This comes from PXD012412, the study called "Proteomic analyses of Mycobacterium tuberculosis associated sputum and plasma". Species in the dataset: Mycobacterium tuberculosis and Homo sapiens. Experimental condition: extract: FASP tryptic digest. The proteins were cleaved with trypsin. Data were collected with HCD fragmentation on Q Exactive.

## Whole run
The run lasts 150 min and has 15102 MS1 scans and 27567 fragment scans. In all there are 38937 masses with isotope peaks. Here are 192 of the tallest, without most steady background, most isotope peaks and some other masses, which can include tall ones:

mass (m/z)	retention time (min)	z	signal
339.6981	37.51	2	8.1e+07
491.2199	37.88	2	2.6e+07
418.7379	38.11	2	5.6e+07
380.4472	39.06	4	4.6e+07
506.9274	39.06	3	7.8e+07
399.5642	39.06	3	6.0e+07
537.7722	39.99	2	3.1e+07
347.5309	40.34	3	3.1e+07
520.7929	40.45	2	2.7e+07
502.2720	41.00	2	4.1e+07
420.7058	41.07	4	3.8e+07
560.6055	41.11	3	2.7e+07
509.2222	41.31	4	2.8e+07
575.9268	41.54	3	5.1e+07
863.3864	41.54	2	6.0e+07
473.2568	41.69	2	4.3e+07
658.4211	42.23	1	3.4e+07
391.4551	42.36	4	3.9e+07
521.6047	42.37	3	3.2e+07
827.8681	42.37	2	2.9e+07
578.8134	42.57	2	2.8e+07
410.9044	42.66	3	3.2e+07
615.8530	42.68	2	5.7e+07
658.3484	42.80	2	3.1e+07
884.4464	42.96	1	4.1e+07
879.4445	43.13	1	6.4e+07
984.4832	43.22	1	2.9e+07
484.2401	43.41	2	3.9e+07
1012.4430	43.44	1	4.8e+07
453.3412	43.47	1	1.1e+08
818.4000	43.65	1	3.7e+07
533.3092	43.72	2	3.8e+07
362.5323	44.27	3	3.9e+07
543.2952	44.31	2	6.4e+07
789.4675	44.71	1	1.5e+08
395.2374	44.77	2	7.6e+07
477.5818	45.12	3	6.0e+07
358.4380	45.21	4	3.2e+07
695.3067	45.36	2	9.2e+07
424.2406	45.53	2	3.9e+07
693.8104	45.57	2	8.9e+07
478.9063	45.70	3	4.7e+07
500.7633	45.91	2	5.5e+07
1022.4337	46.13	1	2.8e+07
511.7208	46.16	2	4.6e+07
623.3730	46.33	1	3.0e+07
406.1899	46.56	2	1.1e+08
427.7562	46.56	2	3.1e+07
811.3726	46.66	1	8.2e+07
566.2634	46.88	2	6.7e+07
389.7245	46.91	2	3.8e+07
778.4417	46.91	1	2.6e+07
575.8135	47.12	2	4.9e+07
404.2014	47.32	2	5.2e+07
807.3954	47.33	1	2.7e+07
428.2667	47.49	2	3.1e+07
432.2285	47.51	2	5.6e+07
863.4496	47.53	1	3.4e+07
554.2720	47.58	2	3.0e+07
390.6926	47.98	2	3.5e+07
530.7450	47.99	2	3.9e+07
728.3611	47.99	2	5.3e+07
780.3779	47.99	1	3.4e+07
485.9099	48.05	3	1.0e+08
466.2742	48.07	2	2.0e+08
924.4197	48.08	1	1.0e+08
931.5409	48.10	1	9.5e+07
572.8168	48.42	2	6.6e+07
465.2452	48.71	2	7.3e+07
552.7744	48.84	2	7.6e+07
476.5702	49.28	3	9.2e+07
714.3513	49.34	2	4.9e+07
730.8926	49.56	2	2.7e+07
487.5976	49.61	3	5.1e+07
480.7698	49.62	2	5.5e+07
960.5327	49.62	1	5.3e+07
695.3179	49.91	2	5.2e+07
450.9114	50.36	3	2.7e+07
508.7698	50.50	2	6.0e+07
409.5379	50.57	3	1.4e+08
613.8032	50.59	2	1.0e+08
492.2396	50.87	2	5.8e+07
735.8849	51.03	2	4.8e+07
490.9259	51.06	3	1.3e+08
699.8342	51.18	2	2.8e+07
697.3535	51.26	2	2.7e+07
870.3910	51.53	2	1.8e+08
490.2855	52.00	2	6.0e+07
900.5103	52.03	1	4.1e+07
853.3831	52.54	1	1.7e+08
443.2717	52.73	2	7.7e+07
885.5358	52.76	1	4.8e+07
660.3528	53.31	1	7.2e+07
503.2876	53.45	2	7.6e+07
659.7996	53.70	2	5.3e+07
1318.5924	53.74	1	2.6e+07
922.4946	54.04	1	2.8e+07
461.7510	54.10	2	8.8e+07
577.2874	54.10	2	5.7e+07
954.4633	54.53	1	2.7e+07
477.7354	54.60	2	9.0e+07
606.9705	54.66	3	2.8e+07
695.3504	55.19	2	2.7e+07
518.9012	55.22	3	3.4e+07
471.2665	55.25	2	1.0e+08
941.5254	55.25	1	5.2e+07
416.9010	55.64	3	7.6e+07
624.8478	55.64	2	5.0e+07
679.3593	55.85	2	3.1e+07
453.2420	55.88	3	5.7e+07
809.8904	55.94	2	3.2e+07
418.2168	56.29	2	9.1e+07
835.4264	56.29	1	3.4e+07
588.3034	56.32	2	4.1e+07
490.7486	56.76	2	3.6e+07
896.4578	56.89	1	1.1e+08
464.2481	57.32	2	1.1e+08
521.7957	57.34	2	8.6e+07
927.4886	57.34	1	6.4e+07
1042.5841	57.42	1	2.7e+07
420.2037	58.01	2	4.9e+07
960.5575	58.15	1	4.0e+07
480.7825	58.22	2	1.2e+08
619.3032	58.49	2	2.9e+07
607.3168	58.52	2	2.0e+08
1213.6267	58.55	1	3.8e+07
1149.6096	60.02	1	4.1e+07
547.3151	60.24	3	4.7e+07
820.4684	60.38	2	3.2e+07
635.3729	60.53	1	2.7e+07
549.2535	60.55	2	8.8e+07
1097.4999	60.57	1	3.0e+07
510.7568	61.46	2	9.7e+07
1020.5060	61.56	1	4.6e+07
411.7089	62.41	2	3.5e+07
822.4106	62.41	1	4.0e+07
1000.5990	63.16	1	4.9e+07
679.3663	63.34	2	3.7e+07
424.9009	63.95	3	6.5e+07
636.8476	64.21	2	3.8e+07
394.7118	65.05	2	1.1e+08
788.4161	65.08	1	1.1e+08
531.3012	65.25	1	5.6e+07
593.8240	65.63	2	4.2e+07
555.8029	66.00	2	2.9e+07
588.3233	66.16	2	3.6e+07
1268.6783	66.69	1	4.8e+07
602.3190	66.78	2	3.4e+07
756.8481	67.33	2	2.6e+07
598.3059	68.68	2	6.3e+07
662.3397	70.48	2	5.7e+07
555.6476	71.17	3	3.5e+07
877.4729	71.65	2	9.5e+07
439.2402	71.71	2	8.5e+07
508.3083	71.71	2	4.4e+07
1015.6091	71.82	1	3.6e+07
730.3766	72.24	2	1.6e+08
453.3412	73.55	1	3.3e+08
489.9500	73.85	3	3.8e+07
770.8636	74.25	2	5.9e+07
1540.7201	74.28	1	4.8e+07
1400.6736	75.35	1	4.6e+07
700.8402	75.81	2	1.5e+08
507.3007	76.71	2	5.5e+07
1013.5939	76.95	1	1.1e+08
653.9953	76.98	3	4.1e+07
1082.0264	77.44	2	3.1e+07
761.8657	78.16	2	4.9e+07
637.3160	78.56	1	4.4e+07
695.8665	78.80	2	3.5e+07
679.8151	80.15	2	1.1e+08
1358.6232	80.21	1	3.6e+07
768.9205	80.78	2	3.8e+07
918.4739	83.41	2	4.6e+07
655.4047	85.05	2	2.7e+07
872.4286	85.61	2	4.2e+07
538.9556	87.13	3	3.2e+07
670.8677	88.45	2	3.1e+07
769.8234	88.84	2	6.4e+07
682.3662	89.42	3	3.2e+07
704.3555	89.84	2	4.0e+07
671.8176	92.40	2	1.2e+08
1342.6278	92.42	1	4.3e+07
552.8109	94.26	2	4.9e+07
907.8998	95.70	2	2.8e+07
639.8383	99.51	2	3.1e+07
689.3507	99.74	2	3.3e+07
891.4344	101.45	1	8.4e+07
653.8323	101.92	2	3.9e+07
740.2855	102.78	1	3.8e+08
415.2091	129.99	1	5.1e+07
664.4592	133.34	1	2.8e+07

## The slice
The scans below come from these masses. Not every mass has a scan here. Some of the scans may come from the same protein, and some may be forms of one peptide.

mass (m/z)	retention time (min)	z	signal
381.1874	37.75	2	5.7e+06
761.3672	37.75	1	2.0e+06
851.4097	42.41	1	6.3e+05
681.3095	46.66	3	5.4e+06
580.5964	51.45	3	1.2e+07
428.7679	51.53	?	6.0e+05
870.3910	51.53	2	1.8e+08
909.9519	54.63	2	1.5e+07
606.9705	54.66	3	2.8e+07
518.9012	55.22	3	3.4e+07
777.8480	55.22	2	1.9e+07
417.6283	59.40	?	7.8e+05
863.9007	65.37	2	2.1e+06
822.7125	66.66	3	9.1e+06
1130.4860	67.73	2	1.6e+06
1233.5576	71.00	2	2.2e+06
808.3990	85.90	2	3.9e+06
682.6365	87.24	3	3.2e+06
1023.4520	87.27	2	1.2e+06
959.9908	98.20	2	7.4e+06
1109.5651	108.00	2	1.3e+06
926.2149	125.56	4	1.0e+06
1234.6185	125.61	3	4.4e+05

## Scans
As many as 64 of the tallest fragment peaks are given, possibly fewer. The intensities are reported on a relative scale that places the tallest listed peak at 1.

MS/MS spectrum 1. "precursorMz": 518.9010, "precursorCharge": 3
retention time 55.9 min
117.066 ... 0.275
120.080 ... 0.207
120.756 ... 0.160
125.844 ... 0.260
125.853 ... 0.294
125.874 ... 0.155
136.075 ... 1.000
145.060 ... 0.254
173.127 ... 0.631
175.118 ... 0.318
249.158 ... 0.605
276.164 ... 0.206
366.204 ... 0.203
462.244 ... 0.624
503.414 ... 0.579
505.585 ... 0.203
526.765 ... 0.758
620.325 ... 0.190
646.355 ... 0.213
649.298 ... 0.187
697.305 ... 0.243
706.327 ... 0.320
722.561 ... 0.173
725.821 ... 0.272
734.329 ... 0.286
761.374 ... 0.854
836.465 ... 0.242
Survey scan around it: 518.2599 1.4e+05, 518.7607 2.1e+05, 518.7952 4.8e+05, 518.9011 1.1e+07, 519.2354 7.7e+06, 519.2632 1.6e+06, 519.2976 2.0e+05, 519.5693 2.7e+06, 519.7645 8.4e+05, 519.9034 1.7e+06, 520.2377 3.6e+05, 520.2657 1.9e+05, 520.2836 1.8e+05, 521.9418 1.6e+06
Candidates, best first:
- SGNEDEFRNMVTR (confident)
From: Alpha-amylase 1A (AMY1A, P0DUB6) (or a close relative)
Matched peaks: 117.066 is a2, 120.080 is immonium F, 145.060 is b2, 175.118 is y1, 276.164 is y2, 462.244 is y7++, 526.765 is y8++, 697.305 is y11-NH3++, 725.821 is y12-NH3++, 734.329 is y12++

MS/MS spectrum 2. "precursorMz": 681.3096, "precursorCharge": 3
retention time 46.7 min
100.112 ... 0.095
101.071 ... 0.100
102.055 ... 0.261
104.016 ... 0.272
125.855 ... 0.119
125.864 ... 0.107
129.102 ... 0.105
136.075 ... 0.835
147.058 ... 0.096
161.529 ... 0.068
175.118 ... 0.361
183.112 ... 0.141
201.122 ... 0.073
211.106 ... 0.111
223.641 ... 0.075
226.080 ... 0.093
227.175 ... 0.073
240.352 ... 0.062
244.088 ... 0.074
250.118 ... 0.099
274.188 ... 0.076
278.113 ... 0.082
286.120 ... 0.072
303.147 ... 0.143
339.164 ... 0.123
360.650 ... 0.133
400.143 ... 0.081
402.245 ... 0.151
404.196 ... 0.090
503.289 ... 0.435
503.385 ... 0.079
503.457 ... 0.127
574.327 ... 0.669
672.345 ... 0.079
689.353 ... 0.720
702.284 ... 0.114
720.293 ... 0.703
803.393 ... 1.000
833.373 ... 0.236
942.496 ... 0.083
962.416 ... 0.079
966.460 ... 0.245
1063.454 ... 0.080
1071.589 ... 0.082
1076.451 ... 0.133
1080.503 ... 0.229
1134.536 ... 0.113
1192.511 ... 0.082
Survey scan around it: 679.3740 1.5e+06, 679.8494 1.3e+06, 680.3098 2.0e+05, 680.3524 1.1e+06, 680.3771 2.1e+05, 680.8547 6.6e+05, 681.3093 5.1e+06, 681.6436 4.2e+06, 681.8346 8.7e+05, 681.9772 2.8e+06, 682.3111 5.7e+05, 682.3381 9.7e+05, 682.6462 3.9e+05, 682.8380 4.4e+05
Candidates, best first:
- C[Propionamide]KTGSGDIENYNDATQVR (leaning)
From: Alpha-amylase 1A (AMY1A, P0DUB6) (or a close relative), if the peptide is right
Matched peaks: 101.071 is immonium Q, 102.055 is immonium E, 136.075 is immonium Y, 147.058 is a1, 175.118 is y1, 250.118 is int(NY-CO), 274.188 is y2, 278.113 is int(NY), 286.120 is b2-NH3, 303.147 is b2, 360.650 is b7++, 402.245 is y3, 404.196 is b3, 503.289 is y4, 574.327 is y5, 689.353 is y6, 702.284 is b7-H2O, 720.293 is b7, 803.393 is y7, 833.373 is b8, 962.416 is b9, 966.460 is y8, 1076.451 is b10, 1080.503 is y9, 1192.511 is y10-NH3

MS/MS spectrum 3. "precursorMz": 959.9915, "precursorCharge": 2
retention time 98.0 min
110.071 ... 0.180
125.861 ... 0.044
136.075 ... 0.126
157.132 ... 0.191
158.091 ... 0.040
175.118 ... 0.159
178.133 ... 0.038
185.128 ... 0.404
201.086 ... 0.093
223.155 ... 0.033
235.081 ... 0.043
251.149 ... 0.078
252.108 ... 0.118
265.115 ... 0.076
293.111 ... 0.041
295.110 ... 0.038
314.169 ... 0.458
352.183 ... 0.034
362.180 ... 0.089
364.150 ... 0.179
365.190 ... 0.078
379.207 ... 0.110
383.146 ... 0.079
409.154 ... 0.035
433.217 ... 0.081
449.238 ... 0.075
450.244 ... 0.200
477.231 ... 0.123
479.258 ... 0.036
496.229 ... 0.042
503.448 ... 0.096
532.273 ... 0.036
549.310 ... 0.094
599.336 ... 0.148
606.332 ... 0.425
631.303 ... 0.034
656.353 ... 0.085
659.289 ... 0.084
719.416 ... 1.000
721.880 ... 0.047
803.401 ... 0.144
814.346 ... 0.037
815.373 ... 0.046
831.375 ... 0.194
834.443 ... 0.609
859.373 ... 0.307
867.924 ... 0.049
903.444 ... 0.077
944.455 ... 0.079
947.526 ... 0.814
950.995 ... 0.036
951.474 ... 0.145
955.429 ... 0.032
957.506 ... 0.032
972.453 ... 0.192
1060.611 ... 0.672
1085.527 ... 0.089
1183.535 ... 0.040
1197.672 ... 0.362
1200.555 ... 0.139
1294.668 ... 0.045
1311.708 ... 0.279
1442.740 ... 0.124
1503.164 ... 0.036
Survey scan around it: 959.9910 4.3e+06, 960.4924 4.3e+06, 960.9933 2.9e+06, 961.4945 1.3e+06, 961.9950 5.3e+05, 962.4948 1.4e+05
Candidates, best first:
- IAEYMNHLIDIGVAGFR (confident)
From: Alpha-amylase 1A (AMY1A, P0DUB6) (or a close relative)
Matched peaks: 110.071 is immonium H, 136.075 is immonium Y, 157.132 is a2, 158.091 is y1-NH3, 175.118 is y1, 185.128 is b2, 201.086 is int(AE), 223.155 is int(HL-CO), 251.149 is int(HL), 252.108 is int(NH), 265.115 is int(EY-CO), 293.111 is int(EY), 295.110 is int(YM), 314.169 is b3, 362.180 is y3-NH3, 364.150 is int(AEY), 365.190 is int(NHL), 379.207 is y3, 383.146 is int(MNH), 409.154 is int(YMN), 433.217 is y4-NH3, 449.238 is a4, 450.244 is y4, 477.231 is b4, 479.258 is int(HLID), 496.229 is int(MNHL), 549.310 is y5, 599.336 is y11++, 606.332 is y6, 656.353 is y12++, 719.416 is y7, 721.880 is y13++, 803.401 is y14++, 831.375 is a7, 834.443 is y8, 859.373 is b7, 867.924 is y15++, 903.444 is y16++, 944.455 is a8, 947.526 is y9, 950.995 is precursor-H2O++, 951.474 is precursor-NH3++, 955.429 is b8-NH3, 972.453 is b8, 1060.611 is y10, 1085.527 is b9, 1183.535 is b10-NH3, 1197.672 is y11, 1200.555 is b10, 1294.668 is y12-NH3, 1311.708 is y12, 1442.740 is y13

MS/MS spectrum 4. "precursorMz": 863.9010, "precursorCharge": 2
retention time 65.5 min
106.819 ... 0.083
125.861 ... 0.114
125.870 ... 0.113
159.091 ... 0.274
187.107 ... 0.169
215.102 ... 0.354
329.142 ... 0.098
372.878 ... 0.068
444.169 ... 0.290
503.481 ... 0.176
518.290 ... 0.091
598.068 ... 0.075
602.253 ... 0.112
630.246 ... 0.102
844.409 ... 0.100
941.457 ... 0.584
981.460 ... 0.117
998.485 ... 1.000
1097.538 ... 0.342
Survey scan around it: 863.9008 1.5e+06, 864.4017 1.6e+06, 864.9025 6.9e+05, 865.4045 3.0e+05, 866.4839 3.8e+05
Candidates, best first:
- DVNDWVGPPNDNGVTK (confident)
From: Alpha-amylase 1A (AMY1A, P0DUB6)
Matched peaks: 159.091 is immonium W, 187.107 is a2, 215.102 is b2, 329.142 is b3, 444.169 is b4, 518.290 is y5, 602.253 is a5, 630.246 is b5, 844.409 is y8, 941.457 is y9, 981.460 is y10-NH3, 998.485 is y10, 1097.538 is y11

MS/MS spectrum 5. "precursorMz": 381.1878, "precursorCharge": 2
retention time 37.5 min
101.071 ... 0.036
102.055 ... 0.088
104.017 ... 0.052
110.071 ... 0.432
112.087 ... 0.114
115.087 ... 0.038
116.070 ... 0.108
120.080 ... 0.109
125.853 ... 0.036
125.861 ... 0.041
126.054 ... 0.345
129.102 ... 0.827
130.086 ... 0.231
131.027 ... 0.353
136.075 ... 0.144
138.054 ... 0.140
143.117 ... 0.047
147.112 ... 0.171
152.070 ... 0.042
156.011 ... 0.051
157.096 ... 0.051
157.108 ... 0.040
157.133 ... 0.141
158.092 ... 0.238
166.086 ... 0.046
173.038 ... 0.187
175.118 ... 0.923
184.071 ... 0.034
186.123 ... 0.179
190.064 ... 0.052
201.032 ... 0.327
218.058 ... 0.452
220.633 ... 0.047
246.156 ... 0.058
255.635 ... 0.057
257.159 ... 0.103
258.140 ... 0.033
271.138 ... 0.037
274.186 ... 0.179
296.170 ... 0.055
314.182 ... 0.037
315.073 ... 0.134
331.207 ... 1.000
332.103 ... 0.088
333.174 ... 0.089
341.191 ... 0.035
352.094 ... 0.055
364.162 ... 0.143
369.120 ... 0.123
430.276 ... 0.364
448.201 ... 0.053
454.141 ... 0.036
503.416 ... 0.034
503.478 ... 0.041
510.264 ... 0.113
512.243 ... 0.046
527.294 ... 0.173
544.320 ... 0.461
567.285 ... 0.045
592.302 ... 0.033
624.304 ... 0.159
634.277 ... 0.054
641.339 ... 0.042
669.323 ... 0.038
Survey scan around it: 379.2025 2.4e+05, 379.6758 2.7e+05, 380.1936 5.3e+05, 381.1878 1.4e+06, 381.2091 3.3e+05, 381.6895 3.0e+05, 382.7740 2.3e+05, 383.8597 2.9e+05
Candidates, best first:
- CNNVGVR (confident)
From: Alpha-amylase 1A (AMY1A, P0DUB6) (or a close relative)
Matched peaks: 112.087 is immonium R-NH3, 129.102 is int(VG-CO), 157.096 is int(VG), 157.108 is y1-H2O, 158.092 is y1-NH3, 175.118 is y1, 190.064 is a2, 201.032 is b2-NH3, 218.058 is b2, 257.159 is y2-NH3, 271.138 is int(NVG), 274.186 is y2, 314.182 is y3-NH3, 315.073 is b3-NH3, 331.207 is y3, 332.103 is b3, 430.276 is y4, 527.294 is y5-NH3, 544.320 is y5, 641.339 is y6-NH3

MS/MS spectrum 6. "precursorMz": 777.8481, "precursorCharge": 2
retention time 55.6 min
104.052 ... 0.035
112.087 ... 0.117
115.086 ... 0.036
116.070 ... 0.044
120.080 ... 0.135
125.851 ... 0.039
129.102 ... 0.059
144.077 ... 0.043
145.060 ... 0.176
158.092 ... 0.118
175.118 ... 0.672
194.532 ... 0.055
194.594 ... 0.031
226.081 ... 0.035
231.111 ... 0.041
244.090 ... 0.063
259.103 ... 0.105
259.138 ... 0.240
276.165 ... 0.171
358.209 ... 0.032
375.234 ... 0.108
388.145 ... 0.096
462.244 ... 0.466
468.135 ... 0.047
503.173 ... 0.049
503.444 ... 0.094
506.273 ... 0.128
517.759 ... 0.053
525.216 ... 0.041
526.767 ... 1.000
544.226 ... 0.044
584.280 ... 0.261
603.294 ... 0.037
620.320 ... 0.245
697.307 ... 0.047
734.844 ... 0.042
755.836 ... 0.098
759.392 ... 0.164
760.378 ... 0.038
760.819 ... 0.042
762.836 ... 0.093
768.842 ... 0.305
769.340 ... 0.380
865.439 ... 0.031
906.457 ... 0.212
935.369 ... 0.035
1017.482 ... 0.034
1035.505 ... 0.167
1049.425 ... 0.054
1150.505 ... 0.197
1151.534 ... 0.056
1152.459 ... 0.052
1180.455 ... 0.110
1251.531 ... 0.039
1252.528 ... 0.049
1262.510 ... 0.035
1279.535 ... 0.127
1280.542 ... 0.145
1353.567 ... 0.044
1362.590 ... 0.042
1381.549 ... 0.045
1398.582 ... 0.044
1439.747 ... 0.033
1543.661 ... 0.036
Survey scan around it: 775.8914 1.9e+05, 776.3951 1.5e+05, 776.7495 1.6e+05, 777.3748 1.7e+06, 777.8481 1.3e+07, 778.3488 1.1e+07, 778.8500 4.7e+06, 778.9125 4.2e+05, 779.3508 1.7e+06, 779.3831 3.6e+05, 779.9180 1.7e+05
The same neutral mass as scan 1, at another charge and at about the same time. Shared peaks include that scan's b2, y1, y2, y7++ and y8++.
Candidates, best first:
- SGNEDEFRNMVTR (confident)
From: Alpha-amylase 1A (AMY1A, P0DUB6) (or a close relative)
Matched peaks: 104.052 is immonium M, 112.087 is immonium R-NH3, 120.080 is immonium F, 145.060 is b2, 158.092 is y1-NH3, 175.118 is y1, 226.081 is int(NE-H2O), 244.090 is int(NE), 259.103 is b3, 259.138 is y2-NH3, 276.165 is y2, 358.209 is y3-NH3, 375.234 is y3, 388.145 is b4, 462.244 is y7++, 503.173 is b5, 506.273 is y4, 517.759 is y8-H2O++, 525.216 is b9++, 526.767 is y8++, 584.280 is y9++, 603.294 is y5-NH3, 620.320 is y5, 697.307 is y11-NH3++, 759.392 is y6-NH3, 768.842 is precursor-H2O++, 769.340 is precursor-NH3++, 906.457 is y7-NH3, 1035.505 is y8-NH3, 1049.425 is b9, 1180.455 is b10, 1251.531 is a11, 1252.528 is a11 isotope, 1262.510 is b11-NH3, 1279.535 is b11, 1280.542 is b11 isotope

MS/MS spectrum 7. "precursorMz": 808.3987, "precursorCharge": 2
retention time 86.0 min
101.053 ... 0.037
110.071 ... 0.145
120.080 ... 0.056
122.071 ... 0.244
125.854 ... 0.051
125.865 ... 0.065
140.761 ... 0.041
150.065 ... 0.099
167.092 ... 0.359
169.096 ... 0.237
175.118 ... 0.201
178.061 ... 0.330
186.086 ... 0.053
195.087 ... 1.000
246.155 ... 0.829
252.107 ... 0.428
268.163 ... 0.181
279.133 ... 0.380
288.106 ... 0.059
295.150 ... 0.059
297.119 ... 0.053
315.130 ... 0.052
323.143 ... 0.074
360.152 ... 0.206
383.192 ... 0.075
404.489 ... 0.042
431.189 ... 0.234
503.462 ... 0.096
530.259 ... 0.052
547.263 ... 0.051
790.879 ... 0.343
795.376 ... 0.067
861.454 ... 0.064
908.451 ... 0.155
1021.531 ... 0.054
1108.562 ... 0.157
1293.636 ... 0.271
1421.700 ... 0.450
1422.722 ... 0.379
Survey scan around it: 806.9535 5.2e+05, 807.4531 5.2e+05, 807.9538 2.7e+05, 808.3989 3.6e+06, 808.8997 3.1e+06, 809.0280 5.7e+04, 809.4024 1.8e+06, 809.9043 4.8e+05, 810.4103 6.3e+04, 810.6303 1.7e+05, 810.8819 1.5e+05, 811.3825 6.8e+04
Candidates, best first:
- GHGAGGASILTFWDAR (confident)
From: Alpha-amylase 1A (AMY1A, P0DUB6) (or a close relative)
Matched peaks: 110.071 is immonium H, 120.080 is immonium F, 167.092 is a2, 175.118 is y1, 186.086 is int(GAG), 195.087 is b2, 246.155 is y2, 252.107 is b3, 295.150 is a4, 323.143 is b4, 547.263 is y4, 795.376 is y6, 908.451 is y7, 1021.531 is y8, 1108.562 is y9, 1293.636 is y12, 1421.700 is y14

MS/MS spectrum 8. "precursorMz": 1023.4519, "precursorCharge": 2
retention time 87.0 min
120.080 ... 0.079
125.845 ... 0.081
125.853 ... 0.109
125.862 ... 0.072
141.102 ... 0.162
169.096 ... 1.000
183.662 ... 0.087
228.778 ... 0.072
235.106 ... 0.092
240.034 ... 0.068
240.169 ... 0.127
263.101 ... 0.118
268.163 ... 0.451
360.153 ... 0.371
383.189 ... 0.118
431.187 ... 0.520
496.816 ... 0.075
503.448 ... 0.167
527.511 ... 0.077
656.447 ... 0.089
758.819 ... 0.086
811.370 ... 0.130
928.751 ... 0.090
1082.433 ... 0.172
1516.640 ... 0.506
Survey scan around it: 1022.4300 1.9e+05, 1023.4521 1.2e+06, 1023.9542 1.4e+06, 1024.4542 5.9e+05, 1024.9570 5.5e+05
Candidates, best first:
- DFPAVPYSGWDFNDGKCK (fairly confident)
From: Alpha-amylase 1A (AMY1A, P0DUB6) (or a close relative)
Matched peaks: 120.080 is immonium F, 235.106 is a2, 263.101 is b2, 268.163 is int(PAV), 360.153 is b3, 431.187 is b4, 758.819 is y13++, 811.370 is y7, 1516.640 is y13

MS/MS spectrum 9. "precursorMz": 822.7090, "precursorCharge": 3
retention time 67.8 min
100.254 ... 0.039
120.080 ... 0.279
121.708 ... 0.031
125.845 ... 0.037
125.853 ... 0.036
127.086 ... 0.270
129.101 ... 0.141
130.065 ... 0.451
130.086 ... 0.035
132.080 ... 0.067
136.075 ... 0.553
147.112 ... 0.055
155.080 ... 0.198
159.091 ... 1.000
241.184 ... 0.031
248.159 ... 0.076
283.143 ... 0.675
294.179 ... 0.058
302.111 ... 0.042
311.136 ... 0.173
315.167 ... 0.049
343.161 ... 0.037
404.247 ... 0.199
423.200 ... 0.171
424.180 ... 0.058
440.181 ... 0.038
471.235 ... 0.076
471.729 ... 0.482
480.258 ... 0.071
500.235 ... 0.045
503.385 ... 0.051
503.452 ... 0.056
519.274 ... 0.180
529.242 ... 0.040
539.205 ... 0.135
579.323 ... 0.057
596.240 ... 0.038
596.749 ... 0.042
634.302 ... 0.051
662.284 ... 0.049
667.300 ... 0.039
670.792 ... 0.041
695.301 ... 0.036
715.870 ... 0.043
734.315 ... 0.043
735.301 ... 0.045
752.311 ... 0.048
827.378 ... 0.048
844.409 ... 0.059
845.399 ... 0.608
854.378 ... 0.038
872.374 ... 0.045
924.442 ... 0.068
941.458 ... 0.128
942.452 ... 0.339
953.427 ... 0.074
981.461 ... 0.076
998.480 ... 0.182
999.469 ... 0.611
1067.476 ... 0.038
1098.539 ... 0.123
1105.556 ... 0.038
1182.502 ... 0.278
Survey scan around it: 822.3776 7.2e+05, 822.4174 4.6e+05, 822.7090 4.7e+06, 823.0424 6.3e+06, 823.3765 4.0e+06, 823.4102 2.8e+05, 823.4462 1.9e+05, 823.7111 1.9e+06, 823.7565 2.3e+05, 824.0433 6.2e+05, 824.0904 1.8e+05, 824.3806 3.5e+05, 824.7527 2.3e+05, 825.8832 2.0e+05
Candidates, best first:
- YFENGKDVNDWVGPPNDN[Deamidated]GVTK (confident)
From: Alpha-amylase 1A (AMY1A, P0DUB6)
Matched peaks: 120.080 is immonium F, 127.086 is int(GP-CO), 129.101 is y1-H2O, 130.086 is y1-NH3, 136.075 is immonium Y, 147.112 is y1, 155.080 is int(GP), 159.091 is immonium W, 248.159 is y2, 283.143 is a2, 302.111 is int(DW), 311.136 is b2, 404.247 is y4, 423.200 is y8++, 424.180 is int(PPND), 440.181 is b3, 471.729 is y9++, 500.235 is y10++, 519.274 is y5, 539.205 is int(PPNDN[Deamidated]), 634.302 is y6, 827.378 is y8-H2O, 845.399 is y8, 854.378 is b7, 924.442 is y9-H2O, 942.452 is y9, 953.427 is b8, 981.461 is y10-H2O, 999.469 is y10, 1067.476 is b9, 1098.539 is y11, 1182.502 is b10

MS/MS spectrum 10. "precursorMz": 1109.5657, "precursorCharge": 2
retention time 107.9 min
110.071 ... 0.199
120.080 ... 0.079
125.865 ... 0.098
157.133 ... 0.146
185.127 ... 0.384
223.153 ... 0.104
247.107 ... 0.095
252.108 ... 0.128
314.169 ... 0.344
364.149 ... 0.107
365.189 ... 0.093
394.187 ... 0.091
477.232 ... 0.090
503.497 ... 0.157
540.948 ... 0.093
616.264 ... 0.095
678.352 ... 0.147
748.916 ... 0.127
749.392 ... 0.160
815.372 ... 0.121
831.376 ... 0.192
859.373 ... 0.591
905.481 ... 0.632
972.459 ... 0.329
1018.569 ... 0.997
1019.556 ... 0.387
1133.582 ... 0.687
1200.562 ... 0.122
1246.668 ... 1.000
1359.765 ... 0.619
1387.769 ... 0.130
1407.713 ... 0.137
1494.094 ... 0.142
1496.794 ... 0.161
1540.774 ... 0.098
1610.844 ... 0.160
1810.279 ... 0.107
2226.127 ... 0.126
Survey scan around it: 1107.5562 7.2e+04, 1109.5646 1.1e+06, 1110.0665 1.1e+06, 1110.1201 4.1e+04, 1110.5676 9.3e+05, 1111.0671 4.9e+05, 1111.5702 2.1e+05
Candidates, best first:
- IAEYMNHLIDIGVAGFRLDA (tentative)
- IAEYMNHLIDIGVAGFRIDA (tentative)
From: Alpha-amylase 1A (AMY1A, P0DUB6) (or a close relative)
Matched peaks (best match): 110.071 is immonium H, 120.080 is immonium F, 157.133 is a2, 185.127 is b2, 252.108 is int(NH), 314.169 is b3, 364.149 is int(AEY), 365.189 is int(NHL), 477.232 is b4, 678.352 is y6, 748.916 is y14++, 749.392 is y7, 831.376 is a7, 859.373 is b7, 905.481 is y9, 972.459 is b8, 1018.569 is y10, 1133.582 is y11, 1200.562 is b10, 1246.668 is y12, 1359.765 is y13, 1496.794 is y14, 1540.774 is b14, 1610.844 is y15

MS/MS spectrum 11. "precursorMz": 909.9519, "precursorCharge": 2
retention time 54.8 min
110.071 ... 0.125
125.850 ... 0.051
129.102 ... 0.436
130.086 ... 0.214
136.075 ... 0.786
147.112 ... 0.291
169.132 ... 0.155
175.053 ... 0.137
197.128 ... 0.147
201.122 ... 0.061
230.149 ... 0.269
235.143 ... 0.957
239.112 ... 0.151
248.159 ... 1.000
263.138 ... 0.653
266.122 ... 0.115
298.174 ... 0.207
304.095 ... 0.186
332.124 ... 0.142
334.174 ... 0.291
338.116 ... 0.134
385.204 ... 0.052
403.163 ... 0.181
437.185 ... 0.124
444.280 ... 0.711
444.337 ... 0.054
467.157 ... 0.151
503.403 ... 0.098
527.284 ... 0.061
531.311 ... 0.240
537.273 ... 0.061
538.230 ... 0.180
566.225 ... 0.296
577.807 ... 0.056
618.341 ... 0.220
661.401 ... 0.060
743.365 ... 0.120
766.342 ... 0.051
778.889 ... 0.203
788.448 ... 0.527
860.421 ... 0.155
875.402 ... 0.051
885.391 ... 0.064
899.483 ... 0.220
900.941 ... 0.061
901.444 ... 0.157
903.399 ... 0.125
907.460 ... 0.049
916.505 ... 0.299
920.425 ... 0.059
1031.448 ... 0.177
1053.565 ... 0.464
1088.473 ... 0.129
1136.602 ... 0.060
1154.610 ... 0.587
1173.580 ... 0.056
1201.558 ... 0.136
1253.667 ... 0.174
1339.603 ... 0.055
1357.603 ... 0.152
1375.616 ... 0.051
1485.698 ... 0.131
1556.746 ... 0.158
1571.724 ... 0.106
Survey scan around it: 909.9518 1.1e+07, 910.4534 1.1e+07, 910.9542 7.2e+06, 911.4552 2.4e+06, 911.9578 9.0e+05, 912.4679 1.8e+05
Candidates, best first:
- VYACEVTHQGLSSPVTK (confident)
From: Immunoglobulin kappa light chain (P0DOX7) (or a close relative)
Matched peaks: 110.071 is immonium H, 129.102 is y1-H2O, 130.086 is y1-NH3, 136.075 is immonium Y, 147.112 is y1, 169.132 is int(PV-CO), 175.053 is int(AC), 197.128 is int(PV), 201.122 is int(VT), 230.149 is y2-H2O, 235.143 is a2, 239.112 is int(TH), 248.159 is y2, 263.138 is b2, 266.122 is int(HQ), 298.174 is int(PVT), 304.095 is int(ACE), 332.124 is int(CEV), 334.174 is b3, 338.116 is int(YAC), 385.204 is int(LSSP), 403.163 is int(ACEV), 437.185 is b4, 444.280 is y4, 467.157 is int(YACE), 527.284 is y10++, 531.311 is y5, 538.230 is a5, 566.225 is b5, 577.807 is y11++, 618.341 is y6, 743.365 is y14++, 766.342 is b7, 778.889 is y15++, 788.448 is y8, 860.421 is y16++, 875.402 is a8, 885.391 is b8-H2O, 899.483 is y9-NH3, 900.941 is precursor-H2O++, 901.444 is precursor-NH3++, 903.399 is b8, 916.505 is y9, 1031.448 is b9, 1053.565 is y10, 1088.473 is b10, 1136.602 is y11-H2O, 1154.610 is y11, 1201.558 is b11, 1253.667 is y12, 1357.603 is b13-H2O, 1375.616 is b13, 1556.746 is y15, 1571.724 is b15

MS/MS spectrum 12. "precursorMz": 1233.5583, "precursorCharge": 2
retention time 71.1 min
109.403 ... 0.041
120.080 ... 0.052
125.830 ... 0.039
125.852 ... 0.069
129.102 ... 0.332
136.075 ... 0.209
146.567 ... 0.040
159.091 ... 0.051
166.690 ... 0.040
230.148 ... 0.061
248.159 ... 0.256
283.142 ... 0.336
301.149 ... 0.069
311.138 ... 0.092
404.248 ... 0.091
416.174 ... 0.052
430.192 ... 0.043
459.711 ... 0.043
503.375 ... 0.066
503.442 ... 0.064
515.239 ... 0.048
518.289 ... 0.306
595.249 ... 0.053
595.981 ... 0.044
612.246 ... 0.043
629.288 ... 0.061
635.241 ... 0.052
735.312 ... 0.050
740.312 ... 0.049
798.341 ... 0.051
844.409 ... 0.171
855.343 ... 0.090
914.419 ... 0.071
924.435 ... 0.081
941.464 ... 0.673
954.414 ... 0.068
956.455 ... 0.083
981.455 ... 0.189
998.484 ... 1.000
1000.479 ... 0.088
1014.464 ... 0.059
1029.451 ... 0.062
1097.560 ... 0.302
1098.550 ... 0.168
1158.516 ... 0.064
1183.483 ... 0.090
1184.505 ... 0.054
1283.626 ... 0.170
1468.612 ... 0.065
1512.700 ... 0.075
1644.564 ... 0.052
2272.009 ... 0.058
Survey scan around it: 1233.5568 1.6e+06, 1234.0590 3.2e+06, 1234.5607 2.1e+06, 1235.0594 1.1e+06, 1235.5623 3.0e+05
Same neutral mass as scan 9, in a different charge state, but 3 min later. A modification may sit on another residue here, which would move the fragments between the two sites. Shared peaks include scan 9's b2, y2 and y4.
Candidates, best first:
- YFEN[Deamidated]GKDVNDWVGPPNDNGVTK (confident)
From: Alpha-amylase 1A (AMY1A, P0DUB6)
Matched peaks: 120.080 is immonium F, 129.102 is y1-H2O, 136.075 is immonium Y, 159.091 is immonium W, 230.148 is y2-H2O, 248.159 is y2, 283.142 is a2, 301.149 is int(N[Deamidated]GK), 311.138 is b2, 404.248 is y4, 416.174 is int(N[Deamidated]GKD), 430.192 is int(EN[Deamidated]GK), 518.289 is y5, 740.312 is b6, 844.409 is y8, 855.343 is b7, 924.435 is y9-NH3, 941.464 is y9, 954.414 is b8, 956.455 is y18++, 981.455 is y10-NH3, 998.484 is y10, 1097.560 is y11, 1183.483 is b10, 1283.626 is y12, 1468.612 is b12, 1512.700 is y14

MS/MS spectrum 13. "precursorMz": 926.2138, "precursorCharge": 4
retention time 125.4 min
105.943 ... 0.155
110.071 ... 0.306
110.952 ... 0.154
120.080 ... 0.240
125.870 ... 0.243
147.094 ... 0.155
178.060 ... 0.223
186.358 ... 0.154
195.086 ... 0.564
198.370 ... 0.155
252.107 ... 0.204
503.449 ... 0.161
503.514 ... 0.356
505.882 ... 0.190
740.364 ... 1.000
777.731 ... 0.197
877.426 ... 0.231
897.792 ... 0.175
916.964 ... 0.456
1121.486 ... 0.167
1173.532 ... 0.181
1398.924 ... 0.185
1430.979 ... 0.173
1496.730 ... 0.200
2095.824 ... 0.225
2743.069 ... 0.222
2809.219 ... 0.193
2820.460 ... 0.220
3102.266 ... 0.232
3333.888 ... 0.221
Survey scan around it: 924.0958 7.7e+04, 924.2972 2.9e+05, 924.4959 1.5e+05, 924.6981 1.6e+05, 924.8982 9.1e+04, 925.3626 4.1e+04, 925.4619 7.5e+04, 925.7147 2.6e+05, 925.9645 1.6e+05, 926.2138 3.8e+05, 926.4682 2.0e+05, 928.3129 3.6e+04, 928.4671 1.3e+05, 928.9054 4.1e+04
Candidates, best first:
- GHGAGGASILTFWDARLYKMAVGFMLAHPYGFTR picked at isotope +3 (tentative)
From: Alpha-amylase 1A (AMY1A, P0DUB6) (or a close relative), if the peptide is right
Matched peaks: 110.071 is immonium H, 120.080 is immonium F, 195.086 is b2, 252.107 is b3, 740.364 is y6, 877.426 is y7

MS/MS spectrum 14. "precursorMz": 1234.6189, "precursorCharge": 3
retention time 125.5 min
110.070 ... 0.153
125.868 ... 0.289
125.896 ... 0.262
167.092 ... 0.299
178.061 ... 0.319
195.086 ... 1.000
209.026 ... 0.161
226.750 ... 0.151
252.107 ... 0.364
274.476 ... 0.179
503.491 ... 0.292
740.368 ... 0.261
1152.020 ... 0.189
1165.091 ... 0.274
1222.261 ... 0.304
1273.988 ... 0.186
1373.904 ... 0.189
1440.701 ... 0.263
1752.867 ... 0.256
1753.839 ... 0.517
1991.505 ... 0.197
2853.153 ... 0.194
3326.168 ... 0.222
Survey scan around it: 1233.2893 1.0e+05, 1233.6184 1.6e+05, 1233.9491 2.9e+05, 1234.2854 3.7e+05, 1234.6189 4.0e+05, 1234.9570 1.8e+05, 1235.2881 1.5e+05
Candidates, best first:
- GHGAGGASILTFWDARLYKMAVGFMLAHPYGFTR picked at isotope +3 (tentative)
From: Alpha-amylase 1A (AMY1A, P0DUB6) (or a close relative), if the peptide is right
Matched peaks: 110.070 is immonium H, 167.092 is a2, 195.086 is b2, 252.107 is b3, 740.368 is y6, 1165.091 is y20++, 1752.867 is y32++, 1753.839 is b33-H2O++

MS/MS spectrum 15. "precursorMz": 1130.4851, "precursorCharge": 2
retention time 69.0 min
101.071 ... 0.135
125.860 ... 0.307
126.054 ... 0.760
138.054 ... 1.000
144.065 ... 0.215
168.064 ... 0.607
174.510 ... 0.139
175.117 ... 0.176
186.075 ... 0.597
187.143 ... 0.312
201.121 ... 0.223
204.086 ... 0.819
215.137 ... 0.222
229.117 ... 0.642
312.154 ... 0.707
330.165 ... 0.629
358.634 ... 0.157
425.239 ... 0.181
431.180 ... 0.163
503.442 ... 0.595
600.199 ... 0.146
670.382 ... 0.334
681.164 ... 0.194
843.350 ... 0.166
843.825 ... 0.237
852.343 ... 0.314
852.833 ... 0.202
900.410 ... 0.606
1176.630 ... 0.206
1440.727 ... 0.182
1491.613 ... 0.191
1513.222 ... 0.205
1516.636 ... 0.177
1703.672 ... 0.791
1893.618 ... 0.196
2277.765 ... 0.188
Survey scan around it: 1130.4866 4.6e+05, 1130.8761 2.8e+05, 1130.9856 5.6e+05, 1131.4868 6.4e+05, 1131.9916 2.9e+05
Candidates, best first:
- EVTINPDTTCGNDWVC[Propionamide]EHR (doubtful)
From: Alpha-amylase 1A (AMY1A, P0DUB6) (or a close relative), if the peptide is right
Matched peaks: 175.117 is y1, 201.121 is a2, 229.117 is b2, 312.154 is b3-H2O, 330.165 is b3, 425.239 is b4-H2O, 843.825 is y14-NH3++, 852.343 is y14++, 900.410 is y6, 1491.613 is y12, 1703.672 is y14

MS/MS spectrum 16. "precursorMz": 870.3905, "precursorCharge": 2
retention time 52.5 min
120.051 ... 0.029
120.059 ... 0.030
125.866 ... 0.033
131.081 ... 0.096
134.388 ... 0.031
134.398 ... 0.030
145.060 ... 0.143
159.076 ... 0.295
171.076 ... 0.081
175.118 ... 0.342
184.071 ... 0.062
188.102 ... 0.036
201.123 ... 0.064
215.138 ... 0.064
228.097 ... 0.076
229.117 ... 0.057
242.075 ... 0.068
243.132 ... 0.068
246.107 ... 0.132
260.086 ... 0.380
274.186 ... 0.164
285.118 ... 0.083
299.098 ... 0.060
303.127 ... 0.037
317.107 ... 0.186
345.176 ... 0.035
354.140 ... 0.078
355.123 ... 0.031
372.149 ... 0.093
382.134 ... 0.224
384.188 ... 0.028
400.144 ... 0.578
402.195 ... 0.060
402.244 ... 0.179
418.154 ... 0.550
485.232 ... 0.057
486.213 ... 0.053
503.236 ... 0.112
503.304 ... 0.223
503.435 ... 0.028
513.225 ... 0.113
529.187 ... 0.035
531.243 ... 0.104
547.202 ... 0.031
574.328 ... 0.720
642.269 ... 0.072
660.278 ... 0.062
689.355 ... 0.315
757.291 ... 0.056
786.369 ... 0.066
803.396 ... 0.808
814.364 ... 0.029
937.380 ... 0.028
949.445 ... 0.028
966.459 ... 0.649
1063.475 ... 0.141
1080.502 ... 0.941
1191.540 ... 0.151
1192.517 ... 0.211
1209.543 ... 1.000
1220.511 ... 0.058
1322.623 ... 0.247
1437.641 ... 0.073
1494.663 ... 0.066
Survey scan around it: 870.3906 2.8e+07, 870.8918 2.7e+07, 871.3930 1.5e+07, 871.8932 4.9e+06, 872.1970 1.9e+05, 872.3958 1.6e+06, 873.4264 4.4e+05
Candidates, best first:
- TGSGDIENYNDATQVR (confident)
From: Alpha-amylase 1A (AMY1A, P0DUB6) (or a close relative)
Matched peaks: 131.081 is a2, 145.060 is int(GS), 159.076 is b2, 175.118 is y1, 201.123 is int(DI-CO), 215.138 is int(IE-CO), 228.097 is b3-H2O, 229.117 is int(DI), 242.075 is int(SGD-H2O), 243.132 is int(IE), 246.107 is b3, 260.086 is int(SGD), 274.186 is y2, 285.118 is b4-H2O, 303.127 is b4, 317.107 is int(GSGD), 400.144 is b5-H2O, 402.244 is y3, 418.154 is b5, 513.225 is b6-H2O, 531.243 is b6, 574.328 is y5, 642.269 is b7-H2O, 660.278 is b7, 689.355 is y6, 757.291 is b8-NH3, 786.369 is y7-NH3, 803.396 is y7, 937.380 is b9, 966.459 is y8, 1063.475 is y9-NH3, 1080.502 is y9, 1191.540 is y10-H2O, 1192.517 is y10-NH3, 1209.543 is y10, 1322.623 is y11, 1437.641 is y12, 1494.663 is y13

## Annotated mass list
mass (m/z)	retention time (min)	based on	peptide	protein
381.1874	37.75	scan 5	CNNVGVR	AMY1A (or a close relative)
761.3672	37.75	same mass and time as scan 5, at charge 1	CNNVGVR	AMY1A (or a close relative)
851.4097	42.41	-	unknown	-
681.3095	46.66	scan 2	C[Propionamide]KTGSGDIENYNDATQVR (uncertain)	AMY1A (or a close relative), if the peptide is right
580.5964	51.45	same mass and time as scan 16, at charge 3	TGSGDIENYNDATQVR	AMY1A (or a close relative)
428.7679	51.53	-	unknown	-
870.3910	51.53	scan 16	TGSGDIENYNDATQVR	AMY1A (or a close relative)
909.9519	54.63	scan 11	VYACEVTHQGLSSPVTK	Immunoglobulin kappa light chain (P0DOX7) (or a close relative)
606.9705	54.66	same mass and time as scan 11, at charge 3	VYACEVTHQGLSSPVTK	Immunoglobulin kappa light chain (P0DOX7) (or a close relative)
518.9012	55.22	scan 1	SGNEDEFRNMVTR	AMY1A (or a close relative)
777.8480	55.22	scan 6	SGNEDEFRNMVTR	AMY1A (or a close relative)
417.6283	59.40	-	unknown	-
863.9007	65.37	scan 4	DVNDWVGPPNDNGVTK	AMY1A
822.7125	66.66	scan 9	YFENGKDVNDWVGPPNDN[Deamidated]GVTK	AMY1A
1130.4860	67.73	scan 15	EVTINPDTTCGNDWVC[Propionamide]EHR (only a guess)	AMY1A (or a close relative), if the peptide is right
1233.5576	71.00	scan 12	YFEN[Deamidated]GKDVNDWVGPPNDNGVTK	AMY1A
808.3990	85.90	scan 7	GHGAGGASILTFWDAR	AMY1A (or a close relative)
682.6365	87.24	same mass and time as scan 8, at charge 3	DFPAVPYSGWDFNDGKCK	AMY1A (or a close relative)
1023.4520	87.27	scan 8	DFPAVPYSGWDFNDGKCK	AMY1A (or a close relative)
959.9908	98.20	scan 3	IAEYMNHLIDIGVAGFR	AMY1A (or a close relative)
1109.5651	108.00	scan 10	IAEYMNHLIDIGVAGFRLDA (I or L uncertain)	AMY1A (or a close relative)
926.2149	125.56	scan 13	GHGAGGASILTFWDARLYKMAVGFMLAHPYGFTR picked at isotope +3 (uncertain)	AMY1A (or a close relative), if the peptide is right
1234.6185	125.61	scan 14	GHGAGGASILTFWDARLYKMAVGFMLAHPYGFTR picked at isotope +3 (uncertain)	AMY1A (or a close relative), if the peptide is right

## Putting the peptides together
- Scans 1, 3, 4, 5, 6, 7, 8, 9, 10, 12 and 16: 9 peptides of Alpha-amylase 1A (AMY1A, P0DUB6). These scans cover residues 88-107, 140-173, 194-213, 319-334 and 362-383 of its 511 residues. 7 of the peptides could also come from a close relative. Scans 2, 13, 14 and 15 may belong here too.